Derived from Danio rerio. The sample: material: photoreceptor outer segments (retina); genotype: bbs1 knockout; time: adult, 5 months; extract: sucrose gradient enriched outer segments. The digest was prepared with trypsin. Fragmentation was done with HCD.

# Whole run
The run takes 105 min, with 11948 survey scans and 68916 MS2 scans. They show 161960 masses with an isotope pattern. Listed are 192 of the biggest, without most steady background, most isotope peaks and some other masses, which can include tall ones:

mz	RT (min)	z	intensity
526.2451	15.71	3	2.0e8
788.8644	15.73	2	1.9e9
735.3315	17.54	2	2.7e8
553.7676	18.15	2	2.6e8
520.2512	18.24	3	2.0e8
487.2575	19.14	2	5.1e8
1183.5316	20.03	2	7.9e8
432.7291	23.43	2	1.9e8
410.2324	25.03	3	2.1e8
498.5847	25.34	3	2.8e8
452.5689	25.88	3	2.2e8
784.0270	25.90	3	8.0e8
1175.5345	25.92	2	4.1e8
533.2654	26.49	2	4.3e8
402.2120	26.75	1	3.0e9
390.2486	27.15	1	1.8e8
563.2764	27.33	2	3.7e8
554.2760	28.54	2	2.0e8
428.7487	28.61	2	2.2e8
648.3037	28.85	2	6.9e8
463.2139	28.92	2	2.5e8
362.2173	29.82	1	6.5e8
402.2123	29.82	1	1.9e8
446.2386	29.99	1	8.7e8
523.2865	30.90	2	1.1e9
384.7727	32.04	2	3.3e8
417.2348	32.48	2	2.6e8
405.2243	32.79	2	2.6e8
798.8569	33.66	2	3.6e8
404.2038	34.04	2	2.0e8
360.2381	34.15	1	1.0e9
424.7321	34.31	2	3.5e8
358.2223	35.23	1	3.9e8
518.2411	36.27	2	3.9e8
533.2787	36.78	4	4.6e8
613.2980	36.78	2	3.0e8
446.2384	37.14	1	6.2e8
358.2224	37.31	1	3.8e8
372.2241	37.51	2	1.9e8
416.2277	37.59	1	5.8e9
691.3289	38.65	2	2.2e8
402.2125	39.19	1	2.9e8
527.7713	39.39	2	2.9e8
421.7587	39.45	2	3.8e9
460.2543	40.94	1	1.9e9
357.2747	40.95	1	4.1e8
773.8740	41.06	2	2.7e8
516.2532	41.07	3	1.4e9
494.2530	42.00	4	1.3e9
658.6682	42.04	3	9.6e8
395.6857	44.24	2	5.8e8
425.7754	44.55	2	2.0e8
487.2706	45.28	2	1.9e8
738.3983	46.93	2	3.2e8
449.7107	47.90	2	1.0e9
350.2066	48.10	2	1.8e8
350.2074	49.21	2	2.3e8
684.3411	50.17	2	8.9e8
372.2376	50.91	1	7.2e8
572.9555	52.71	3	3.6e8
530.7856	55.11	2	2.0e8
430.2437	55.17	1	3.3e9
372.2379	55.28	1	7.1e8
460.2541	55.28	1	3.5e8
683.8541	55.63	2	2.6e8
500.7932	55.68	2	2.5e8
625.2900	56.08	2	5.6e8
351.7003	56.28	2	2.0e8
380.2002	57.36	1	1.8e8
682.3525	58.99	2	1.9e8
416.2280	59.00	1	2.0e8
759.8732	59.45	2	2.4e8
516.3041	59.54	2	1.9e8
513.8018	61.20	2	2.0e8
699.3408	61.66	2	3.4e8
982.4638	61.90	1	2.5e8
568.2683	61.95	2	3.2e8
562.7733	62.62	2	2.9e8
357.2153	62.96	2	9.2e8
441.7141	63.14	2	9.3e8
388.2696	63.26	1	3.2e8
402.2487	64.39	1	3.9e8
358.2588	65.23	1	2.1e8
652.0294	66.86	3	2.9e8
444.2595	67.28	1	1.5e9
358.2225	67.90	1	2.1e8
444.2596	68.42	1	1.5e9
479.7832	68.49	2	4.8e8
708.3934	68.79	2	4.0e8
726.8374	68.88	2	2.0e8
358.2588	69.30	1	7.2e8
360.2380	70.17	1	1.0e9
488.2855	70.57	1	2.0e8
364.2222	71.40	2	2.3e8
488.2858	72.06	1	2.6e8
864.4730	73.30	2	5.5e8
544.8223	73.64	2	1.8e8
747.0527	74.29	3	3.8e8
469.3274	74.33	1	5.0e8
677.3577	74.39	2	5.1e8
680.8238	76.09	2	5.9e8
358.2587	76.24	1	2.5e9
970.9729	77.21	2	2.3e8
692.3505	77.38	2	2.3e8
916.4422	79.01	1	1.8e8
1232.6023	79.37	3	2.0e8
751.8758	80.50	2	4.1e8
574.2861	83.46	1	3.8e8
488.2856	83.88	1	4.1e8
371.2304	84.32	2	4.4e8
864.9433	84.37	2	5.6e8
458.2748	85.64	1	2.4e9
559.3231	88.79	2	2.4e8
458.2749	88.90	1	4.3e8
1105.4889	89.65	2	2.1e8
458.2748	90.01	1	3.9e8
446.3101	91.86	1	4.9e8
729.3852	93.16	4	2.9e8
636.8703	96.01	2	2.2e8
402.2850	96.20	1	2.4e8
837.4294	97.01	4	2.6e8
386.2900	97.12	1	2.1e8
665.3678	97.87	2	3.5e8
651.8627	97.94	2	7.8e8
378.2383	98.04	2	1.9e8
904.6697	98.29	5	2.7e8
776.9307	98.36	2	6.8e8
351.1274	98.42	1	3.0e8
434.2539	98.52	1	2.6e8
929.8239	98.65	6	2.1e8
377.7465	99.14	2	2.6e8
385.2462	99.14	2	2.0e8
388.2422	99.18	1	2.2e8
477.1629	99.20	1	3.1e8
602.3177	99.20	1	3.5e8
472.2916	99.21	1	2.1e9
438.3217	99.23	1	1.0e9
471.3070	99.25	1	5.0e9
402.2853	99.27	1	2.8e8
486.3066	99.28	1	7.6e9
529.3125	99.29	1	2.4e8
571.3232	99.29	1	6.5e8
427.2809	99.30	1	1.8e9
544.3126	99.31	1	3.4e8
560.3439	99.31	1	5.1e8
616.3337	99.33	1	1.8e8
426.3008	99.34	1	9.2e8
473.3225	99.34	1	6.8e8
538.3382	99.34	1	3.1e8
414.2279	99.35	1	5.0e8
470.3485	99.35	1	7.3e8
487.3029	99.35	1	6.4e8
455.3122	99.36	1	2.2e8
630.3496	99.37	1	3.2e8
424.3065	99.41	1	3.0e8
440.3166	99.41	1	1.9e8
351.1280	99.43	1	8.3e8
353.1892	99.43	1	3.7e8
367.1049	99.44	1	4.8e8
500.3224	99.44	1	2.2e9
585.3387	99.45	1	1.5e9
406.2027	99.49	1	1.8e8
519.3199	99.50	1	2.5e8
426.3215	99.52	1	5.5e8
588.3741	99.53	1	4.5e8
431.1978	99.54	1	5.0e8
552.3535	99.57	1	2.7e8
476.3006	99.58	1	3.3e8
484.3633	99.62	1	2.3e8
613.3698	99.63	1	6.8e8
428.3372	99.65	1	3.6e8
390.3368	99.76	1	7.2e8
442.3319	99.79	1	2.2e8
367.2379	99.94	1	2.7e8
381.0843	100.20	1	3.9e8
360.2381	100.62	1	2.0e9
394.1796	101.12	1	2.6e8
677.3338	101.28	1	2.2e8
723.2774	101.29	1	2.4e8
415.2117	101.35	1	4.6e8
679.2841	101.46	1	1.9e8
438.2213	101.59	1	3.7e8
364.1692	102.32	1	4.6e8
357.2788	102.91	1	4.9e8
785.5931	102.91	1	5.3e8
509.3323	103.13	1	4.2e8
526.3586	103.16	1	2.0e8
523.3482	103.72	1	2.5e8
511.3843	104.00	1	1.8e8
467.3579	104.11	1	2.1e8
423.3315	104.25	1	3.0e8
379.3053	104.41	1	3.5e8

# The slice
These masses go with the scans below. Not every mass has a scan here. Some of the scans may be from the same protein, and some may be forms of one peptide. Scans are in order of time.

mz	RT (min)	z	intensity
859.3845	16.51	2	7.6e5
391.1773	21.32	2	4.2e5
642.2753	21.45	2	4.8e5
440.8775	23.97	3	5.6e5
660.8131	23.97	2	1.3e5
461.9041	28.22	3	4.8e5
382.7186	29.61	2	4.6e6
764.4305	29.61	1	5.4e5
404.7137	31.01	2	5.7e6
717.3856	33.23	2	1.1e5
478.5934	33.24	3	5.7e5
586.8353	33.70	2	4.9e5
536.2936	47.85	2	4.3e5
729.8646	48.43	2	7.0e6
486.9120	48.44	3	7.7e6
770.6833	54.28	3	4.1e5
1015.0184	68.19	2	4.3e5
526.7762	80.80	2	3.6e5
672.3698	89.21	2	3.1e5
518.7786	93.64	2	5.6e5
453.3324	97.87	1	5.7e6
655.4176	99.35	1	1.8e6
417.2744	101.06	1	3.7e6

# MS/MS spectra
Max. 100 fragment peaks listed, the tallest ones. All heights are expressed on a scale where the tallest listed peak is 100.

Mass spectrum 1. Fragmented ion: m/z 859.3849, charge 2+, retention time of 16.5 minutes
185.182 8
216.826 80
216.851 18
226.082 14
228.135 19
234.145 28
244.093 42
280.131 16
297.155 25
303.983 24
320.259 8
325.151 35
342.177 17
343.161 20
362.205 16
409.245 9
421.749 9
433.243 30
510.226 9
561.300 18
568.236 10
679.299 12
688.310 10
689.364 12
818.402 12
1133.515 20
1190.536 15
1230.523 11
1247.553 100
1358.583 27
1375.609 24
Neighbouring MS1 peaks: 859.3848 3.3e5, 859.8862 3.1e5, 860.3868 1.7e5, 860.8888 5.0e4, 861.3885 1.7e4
Candidates:
  ENVQGGGEEEQQAQSK (high)
Source protein: Aspartate--tRNA ligase, cytoplasmic (dars1, A0AUR8)
Marked peaks:
m/z 226.082: b2-H2O
m/z 228.135: internal VQ
m/z 234.145: y2
m/z 244.093: b2
m/z 325.151: b3-H2O
m/z 342.177: internal NVQ
m/z 343.161: b3
m/z 362.205: y3
m/z 433.243: y4
m/z 510.226: b5-H2O
m/z 561.300: y5
m/z 568.236: b6-NH3
m/z 679.299: y13-H2O++
m/z 688.310: y13++
m/z 689.364: y6
m/z 818.402: y7
m/z 1133.515: y10
m/z 1190.536: y11
m/z 1230.523: y12-NH3
m/z 1247.553: y12
m/z 1358.583: y13-NH3
m/z 1375.609: y13

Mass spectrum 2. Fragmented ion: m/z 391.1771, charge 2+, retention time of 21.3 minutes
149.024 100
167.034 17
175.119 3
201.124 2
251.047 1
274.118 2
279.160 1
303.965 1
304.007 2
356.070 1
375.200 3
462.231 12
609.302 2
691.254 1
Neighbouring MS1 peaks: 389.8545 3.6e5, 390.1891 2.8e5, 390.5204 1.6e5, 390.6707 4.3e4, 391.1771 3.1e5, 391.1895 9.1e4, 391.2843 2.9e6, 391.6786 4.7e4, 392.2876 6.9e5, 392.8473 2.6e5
Candidates:
  DGFSAER (fairly high)
Source protein: IQ motif and SEC7 domain-containing protein 3 (iqsec3b, A0A8N7UUK6)
Marked peaks:
m/z 175.119: y1
m/z 375.200: y3
m/z 462.231: y4
m/z 609.302: y5

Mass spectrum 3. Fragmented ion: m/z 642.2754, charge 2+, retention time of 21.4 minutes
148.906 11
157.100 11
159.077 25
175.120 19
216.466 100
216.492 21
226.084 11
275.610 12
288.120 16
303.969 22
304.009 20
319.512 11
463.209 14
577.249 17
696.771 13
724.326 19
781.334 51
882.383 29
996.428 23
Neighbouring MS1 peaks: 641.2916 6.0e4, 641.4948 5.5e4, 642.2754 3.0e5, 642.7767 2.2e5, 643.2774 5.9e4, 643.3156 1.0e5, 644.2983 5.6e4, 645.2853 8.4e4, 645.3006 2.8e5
Candidates:
  SAENTGFNC(cam)QR (high)
Source protein: Anion exchange protein (slc4a10a, A0A8M9PV93)
Marked peaks:
m/z 159.077: b2
m/z 175.120: y1
m/z 288.120: b3
m/z 463.209: y3
m/z 577.249: y4
m/z 724.326: y5
m/z 781.334: y6
m/z 882.383: y7
m/z 996.428: y8

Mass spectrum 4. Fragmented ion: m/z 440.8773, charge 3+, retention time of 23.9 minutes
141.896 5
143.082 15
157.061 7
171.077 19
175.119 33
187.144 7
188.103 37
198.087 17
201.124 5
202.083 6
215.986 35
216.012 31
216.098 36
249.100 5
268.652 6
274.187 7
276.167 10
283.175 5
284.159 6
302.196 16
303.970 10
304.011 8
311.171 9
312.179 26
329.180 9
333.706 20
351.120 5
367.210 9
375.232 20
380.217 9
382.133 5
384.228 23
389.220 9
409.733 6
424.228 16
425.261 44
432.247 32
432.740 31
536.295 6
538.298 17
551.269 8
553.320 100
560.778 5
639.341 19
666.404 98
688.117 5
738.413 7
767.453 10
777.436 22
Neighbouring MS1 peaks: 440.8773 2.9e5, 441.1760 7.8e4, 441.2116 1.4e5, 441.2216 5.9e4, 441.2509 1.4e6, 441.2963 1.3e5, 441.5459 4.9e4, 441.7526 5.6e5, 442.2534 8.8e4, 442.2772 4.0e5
Candidates:
  SNEDHVTYVTR (fairly high)
Source protein: IQ motif and SEC7 domain-containing protein 3 (iqsec3b, A0A8N7UUK6)
Marked peaks:
m/z 175.119: y1
m/z 202.083: b2
m/z 276.167: y2
m/z 311.171: y5-H2O++
m/z 375.232: y3
m/z 538.298: y4
m/z 551.269: y9-H2O++
m/z 639.341: y5
m/z 738.413: y6
Probably mixed in: NTLQLHR, 2+, precursor 441.25. Ions: b2 216.098, y2 312.179, b3 329.180, y3 425.261, y4 553.320, y5 666.404, y6 767.453

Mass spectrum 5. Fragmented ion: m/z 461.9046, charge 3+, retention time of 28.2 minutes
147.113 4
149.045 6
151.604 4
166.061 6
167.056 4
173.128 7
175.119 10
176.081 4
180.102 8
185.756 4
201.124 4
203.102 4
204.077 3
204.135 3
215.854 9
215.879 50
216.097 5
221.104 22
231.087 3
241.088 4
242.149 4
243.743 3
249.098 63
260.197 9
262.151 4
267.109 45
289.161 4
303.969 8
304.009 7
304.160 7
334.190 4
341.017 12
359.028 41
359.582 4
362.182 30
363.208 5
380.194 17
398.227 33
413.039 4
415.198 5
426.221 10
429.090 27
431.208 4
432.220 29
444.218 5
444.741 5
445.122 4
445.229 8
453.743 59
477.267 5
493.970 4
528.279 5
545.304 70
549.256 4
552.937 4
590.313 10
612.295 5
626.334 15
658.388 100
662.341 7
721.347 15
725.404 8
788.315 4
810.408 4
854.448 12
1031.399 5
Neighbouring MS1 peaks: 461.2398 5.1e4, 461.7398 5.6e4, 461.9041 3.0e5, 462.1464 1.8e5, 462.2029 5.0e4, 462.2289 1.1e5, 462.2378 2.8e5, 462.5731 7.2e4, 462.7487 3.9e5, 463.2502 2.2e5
Candidates:
  AGSNTVEVSIHNR (fairly high)
Source protein: IQ motif and SEC7 domain-containing protein 3 (iqsec3b, A0A8N7UUK6)
Marked peaks:
m/z 175.119: y1
m/z 216.097: b3
m/z 289.161: y2
m/z 363.208: y6++
m/z 426.221: y3
m/z 477.267: y8++
m/z 626.334: y5
m/z 725.404: y6
m/z 854.448: y7

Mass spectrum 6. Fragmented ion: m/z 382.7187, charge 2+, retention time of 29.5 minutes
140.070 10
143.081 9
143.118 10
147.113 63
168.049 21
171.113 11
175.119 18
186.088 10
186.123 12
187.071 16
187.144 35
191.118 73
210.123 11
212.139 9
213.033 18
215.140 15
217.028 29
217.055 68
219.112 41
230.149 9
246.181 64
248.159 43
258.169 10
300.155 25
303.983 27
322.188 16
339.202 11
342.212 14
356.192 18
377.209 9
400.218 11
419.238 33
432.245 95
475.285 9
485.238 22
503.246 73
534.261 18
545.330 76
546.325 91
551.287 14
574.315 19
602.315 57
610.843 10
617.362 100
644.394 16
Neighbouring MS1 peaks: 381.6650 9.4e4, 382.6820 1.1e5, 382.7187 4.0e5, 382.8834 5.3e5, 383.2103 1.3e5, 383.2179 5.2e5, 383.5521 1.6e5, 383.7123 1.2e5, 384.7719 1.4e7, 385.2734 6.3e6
Candidates:
  FAANITK (high)
Source protein: Aspartate--tRNA ligase, cytoplasmic (dars1, A0AUR8)
Marked peaks:
m/z 147.113: y1
m/z 191.118: a2
m/z 219.112: b2
m/z 230.149: y2-H2O
m/z 248.159: y2
m/z 400.218: internal ANIT
m/z 475.285: y4
m/z 546.325: y5
m/z 617.362: y6

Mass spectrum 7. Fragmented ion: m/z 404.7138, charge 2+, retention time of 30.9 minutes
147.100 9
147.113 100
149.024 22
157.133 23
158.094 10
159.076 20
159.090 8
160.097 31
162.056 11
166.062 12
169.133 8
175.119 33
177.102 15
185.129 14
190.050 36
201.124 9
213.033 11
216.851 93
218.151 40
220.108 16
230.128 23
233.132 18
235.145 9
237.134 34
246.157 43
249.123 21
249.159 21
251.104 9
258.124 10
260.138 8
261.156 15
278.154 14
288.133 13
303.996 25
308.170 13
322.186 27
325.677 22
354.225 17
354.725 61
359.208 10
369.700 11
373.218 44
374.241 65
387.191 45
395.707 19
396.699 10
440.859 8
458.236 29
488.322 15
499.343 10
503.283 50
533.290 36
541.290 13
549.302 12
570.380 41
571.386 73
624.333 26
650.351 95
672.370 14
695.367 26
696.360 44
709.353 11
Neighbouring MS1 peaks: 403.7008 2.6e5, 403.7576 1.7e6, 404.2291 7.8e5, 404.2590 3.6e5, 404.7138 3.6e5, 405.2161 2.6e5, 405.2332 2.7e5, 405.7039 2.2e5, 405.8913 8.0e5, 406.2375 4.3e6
Candidates:
  GTFEGGLK (low)
Source protein: Succinate--CoA ligase [ADP-forming] subunit beta, mitochondrial (sucla2, Q6PBI0), if the peptide is right
Marked peaks:
m/z 147.113: y1
m/z 159.076: b2
m/z 288.133: b3-H2O
m/z 325.677: y6++
m/z 374.241: y4
m/z 395.707: precursor-H2O++
m/z 503.283: y5
m/z 650.351: y6

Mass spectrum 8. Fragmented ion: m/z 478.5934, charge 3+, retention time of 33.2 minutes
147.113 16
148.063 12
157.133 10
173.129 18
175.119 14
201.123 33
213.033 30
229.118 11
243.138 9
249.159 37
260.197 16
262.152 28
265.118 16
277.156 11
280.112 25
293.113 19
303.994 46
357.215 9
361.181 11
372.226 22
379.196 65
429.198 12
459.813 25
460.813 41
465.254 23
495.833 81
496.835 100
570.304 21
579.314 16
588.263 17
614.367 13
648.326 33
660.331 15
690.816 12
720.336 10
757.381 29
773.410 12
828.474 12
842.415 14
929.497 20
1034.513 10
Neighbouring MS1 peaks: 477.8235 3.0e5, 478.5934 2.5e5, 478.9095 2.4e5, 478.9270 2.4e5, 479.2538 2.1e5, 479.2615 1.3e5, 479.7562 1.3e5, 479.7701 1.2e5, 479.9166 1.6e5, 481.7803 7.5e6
Candidates:
  LYEVTDVNKPQK (high)
Source protein: IQ motif and SEC7 domain-containing protein 3 (iqsec3b, A0A8N7UUK6)
Marked peaks:
m/z 147.113: y1
m/z 249.159: a2
m/z 277.156: b2
m/z 357.215: y6++
m/z 372.226: y3
m/z 465.254: y8++
m/z 570.304: y10-H2O++
m/z 579.314: y10++
m/z 614.367: y5
m/z 828.474: y7
m/z 929.497: y8

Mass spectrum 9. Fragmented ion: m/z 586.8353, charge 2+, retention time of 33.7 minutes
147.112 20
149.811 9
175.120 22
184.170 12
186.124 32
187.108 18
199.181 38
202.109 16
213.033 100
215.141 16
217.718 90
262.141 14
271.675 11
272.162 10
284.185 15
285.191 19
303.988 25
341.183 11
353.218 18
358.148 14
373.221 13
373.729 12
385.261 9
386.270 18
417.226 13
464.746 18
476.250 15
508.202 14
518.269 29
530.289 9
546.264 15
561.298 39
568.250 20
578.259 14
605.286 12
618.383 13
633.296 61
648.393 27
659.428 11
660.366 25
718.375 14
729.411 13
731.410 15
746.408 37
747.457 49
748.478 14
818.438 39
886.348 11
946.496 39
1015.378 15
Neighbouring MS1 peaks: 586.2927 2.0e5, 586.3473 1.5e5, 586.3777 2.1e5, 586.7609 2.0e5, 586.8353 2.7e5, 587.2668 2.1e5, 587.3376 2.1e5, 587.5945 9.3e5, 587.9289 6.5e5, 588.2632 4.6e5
Candidates:
  LIQSAVSTPTR (high)
Source protein: IQ motif and SEC7 domain-containing protein 3 (iqsec3b, A0A8N7UUK6)
Marked peaks:
m/z 175.120: y1
m/z 199.181: a2
m/z 373.221: y3
m/z 464.746: y9-H2O++
m/z 530.289: y10++
m/z 561.298: y5
m/z 660.366: y6
m/z 731.410: y7
m/z 818.438: y8
m/z 946.496: y9

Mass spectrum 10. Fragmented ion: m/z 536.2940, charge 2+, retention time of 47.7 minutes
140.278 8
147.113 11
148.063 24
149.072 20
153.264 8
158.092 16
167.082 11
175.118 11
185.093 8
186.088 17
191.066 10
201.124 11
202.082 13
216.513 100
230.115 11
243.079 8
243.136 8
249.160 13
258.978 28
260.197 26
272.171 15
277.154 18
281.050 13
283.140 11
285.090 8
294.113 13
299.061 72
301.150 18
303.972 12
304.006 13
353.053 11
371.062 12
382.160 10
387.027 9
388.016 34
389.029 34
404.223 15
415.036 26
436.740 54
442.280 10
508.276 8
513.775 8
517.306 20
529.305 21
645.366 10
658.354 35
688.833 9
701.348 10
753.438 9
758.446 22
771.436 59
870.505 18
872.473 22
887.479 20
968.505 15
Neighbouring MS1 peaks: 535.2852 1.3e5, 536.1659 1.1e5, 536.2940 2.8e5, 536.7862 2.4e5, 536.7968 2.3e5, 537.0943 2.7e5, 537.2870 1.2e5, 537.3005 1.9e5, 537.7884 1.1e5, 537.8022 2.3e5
Candidates:
  NSVLESGIPR (high)
Source protein: IQ motif and SEC7 domain-containing protein 3 (iqsec3b, A0A8N7UUK6)
Marked peaks:
m/z 158.092: y1-NH3
m/z 175.118: y1
m/z 202.082: b2
m/z 272.171: y2
m/z 283.140: b3-H2O
m/z 301.150: b3
m/z 442.280: y4
m/z 529.305: y5
m/z 658.354: y6
m/z 771.436: y7
m/z 870.505: y8

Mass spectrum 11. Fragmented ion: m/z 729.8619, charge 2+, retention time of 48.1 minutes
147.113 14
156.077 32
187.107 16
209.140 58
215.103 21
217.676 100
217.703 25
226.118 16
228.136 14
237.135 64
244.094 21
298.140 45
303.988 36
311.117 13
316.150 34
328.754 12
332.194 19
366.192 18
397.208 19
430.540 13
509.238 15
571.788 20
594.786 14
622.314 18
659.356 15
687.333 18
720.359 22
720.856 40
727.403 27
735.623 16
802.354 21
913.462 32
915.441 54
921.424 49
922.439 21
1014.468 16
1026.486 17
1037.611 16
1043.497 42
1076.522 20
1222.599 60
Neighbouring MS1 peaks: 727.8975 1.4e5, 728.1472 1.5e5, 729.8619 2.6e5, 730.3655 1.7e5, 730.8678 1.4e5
Candidates:
  DVTVQIDNHNFR picked at isotope +1 (high)
Source protein: IQ motif and SEC7 domain-containing protein 3 (iqsec3b, A0A8N7UUK6)
Marked peaks:
m/z 187.107: a2
m/z 215.103: b2
m/z 298.140: b3-H2O
m/z 316.150: b3
m/z 397.208: b4-H2O
m/z 571.788: y9++
m/z 622.314: y10++
m/z 687.333: y5
m/z 720.359: precursor-H2O++
m/z 720.856: precursor-H2O++ 13C
m/z 802.354: y6
m/z 915.441: y7
m/z 1026.486: y8-NH3
m/z 1043.497: y8

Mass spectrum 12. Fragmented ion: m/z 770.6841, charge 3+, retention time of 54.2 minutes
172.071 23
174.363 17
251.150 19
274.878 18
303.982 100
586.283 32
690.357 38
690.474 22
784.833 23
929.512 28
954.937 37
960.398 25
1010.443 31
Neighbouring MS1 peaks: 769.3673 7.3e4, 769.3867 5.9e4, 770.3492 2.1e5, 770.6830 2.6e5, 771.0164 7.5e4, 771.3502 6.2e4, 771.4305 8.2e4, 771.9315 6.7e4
Candidates:
  NGTQLDIHAGPSSASGDDFYEK picked at isotope +1 (low)
Source protein: IQ motif and SEC7 domain-containing protein 3 (iqsec3b, A0A8N7UUK6), if the peptide is right
Marked peaks:
m/z 172.071: b2
m/z 586.283: y4
m/z 954.937: y18++
m/z 960.398: y8
m/z 1010.443: y19-NH3++

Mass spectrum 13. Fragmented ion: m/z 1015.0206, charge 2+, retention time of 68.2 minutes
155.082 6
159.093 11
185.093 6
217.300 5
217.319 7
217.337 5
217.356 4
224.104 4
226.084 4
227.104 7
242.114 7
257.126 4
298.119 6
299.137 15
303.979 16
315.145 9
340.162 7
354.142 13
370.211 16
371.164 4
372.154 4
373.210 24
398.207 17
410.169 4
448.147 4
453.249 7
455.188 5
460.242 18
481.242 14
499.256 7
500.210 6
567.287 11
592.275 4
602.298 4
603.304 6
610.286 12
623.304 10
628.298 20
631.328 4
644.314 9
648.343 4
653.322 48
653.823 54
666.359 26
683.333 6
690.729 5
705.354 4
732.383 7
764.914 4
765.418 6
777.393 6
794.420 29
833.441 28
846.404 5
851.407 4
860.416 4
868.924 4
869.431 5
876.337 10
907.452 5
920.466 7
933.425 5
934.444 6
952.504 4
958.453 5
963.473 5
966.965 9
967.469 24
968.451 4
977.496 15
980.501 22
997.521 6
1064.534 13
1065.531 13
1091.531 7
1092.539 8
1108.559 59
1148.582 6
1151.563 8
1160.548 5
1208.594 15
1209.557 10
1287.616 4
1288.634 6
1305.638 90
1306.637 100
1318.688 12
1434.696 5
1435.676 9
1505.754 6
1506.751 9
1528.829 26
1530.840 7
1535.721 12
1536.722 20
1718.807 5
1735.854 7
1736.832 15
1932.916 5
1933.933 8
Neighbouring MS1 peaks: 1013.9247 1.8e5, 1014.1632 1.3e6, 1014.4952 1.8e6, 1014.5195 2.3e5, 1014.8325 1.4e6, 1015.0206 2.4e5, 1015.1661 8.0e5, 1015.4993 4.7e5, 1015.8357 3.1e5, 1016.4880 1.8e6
Candidates:
  ENQQPIGLDTVTTGAGLEGK picked at isotope +1 (low)
Source protein: IQ motif and SEC7 domain-containing protein 3 (iqsec3b, A0A8N7UUK6), if the peptide is right
Marked peaks:
m/z 226.084: b2-H2O
m/z 354.142: b3-H2O
m/z 372.154: b3
m/z 500.210: b4
m/z 631.328: y13++
m/z 732.383: y8
m/z 764.914: y16++
m/z 765.418: y16++ 13C
m/z 833.441: y9
m/z 1148.582: y12
m/z 1318.688: y14
m/z 1528.829: y16

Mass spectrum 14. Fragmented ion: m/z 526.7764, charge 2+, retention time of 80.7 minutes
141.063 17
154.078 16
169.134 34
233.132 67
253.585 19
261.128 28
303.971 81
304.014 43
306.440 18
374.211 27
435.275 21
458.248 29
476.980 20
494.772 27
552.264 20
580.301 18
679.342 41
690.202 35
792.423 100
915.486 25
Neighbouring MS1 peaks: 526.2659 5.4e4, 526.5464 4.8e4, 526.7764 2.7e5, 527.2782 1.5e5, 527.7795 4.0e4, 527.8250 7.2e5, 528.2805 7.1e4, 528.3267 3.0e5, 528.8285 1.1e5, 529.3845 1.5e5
Candidates:
  M(ox)LLEDFIR (fairly high)
Source protein: IQ motif and SEC7 domain-containing protein 3 (iqsec3b, A0A8N7UUK6)
Marked peaks:
m/z 233.132: a2
m/z 261.128: b2
m/z 374.211: b3
m/z 435.275: y3
m/z 679.342: y5
m/z 792.423: y6

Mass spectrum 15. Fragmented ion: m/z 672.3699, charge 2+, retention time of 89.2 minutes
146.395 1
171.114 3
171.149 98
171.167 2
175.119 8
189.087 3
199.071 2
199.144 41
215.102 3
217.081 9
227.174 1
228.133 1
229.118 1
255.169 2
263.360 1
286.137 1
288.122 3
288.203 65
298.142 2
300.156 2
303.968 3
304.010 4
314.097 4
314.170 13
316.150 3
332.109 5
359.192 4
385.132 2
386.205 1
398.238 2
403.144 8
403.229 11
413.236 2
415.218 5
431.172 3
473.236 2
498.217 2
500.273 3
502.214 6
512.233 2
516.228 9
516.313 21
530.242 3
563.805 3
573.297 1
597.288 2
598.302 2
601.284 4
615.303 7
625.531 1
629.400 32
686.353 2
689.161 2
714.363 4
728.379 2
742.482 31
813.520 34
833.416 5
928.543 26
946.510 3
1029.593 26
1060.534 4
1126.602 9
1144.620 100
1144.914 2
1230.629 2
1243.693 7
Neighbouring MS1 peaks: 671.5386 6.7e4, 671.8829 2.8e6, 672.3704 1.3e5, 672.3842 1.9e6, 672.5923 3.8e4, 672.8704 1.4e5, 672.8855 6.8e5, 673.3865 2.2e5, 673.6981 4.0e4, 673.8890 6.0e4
Candidates:
  IGLNLFNVNPDK (fairly high)
Source protein: IQ motif and SEC7 domain-containing protein 3 (iqsec3b, A0A8N7UUK6)
Marked peaks:
m/z 171.114: b2
m/z 359.192: y3
m/z 398.238: b4
m/z 473.236: y4
m/z 686.353: y6
m/z 833.416: y7
m/z 946.510: y8
m/z 1060.534: y9
m/z 1230.629: y11
Probably mixed in: VVDTDALIIDLR, 2+, precursor 671.88. Ions: y1 175.119, b2 199.144, y2 288.203, b3 314.170, y3 403.229, b4 415.218, y4 516.313, b5 530.242, b6 601.284, y5 629.400, b7 714.363, y6 742.482, y7 813.520, y8 928.543, y9 1029.593, y10 1144.620, y11 1243.693

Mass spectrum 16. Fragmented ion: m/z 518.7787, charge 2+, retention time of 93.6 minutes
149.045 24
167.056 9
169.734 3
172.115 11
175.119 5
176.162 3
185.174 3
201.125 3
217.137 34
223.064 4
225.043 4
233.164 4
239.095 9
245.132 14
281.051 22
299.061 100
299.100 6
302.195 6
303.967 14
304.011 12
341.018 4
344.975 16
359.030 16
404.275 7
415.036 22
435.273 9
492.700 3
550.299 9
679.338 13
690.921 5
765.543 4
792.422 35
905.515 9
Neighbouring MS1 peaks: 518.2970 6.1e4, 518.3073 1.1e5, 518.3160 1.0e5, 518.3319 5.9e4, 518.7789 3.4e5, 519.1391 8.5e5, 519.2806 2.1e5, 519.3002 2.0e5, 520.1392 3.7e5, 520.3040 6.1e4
Against scan 14, this peptide measures about 16.00 Da lighter. Recurring here: that scan's y3, y5 and y6. Moved by the same mass: that scan's b2 to 245.132.
Candidates:
  MLLEDFIR (high)
Source protein: IQ motif and SEC7 domain-containing protein 3 (iqsec3b, A0A8N7UUK6)
Marked peaks:
m/z 175.119: y1
m/z 217.137: a2
m/z 245.132: b2
m/z 435.273: y3
m/z 550.299: y4
m/z 679.338: y5
m/z 792.422: y6
m/z 905.515: y7

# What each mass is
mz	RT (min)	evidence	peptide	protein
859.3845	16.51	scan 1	ENVQGGGEEEQQAQSK	dars1
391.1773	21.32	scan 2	DGFSAER	iqsec3b
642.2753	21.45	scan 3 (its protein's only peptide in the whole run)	SAENTGFNC(cam)QR	slc4a10a (rests on one peptide)
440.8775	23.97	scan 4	SNEDHVTYVTR	iqsec3b
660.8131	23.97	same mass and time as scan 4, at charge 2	SNEDHVTYVTR	iqsec3b
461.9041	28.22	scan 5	AGSNTVEVSIHNR	iqsec3b
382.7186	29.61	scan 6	FAANITK	dars1
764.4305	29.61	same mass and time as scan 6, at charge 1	FAANITK	dars1
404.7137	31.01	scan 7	GTFEGGLK (uncertain)	sucla2, if the peptide is right
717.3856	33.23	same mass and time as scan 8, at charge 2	LYEVTDVNKPQK	iqsec3b
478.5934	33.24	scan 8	LYEVTDVNKPQK	iqsec3b
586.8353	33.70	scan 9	LIQSAVSTPTR	iqsec3b
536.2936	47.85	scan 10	NSVLESGIPR	iqsec3b
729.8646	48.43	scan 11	DVTVQIDNHNFR picked at isotope +1	iqsec3b
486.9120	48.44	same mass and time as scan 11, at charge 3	DVTVQIDNHNFR picked at isotope +1	iqsec3b
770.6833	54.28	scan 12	NGTQLDIHAGPSSASGDDFYEK picked at isotope +1 (uncertain)	iqsec3b, if the peptide is right
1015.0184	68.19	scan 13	ENQQPIGLDTVTTGAGLEGK picked at isotope +1 (only a guess)	iqsec3b, if the peptide is right
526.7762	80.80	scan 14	M(ox)LLEDFIR	iqsec3b
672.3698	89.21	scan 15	IGLNLFNVNPDK	iqsec3b
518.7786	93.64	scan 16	MLLEDFIR	iqsec3b
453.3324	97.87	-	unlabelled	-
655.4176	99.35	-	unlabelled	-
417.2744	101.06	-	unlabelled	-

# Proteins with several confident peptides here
- Scans 1 and 6: 2 peptides of Aspartate--tRNA ligase, cytoplasmic (dars1, A0AUR8). These scans cover residues 4-19 and 134-140 of its 531 residues.
- Scans 2, 4, 5, 8, 9, 10, 11, 14, 15 and 16: 9 peptides of IQ motif and SEC7 domain-containing protein 3 (iqsec3b, A0A8N7UUK6). These scans cover residues 257-266, 278-284, 392-403, 535-546, 682-689, 719-729, 754-765, 905-917 and 987-997 of its 1051 residues. Scans 12 and 13 may belong here too.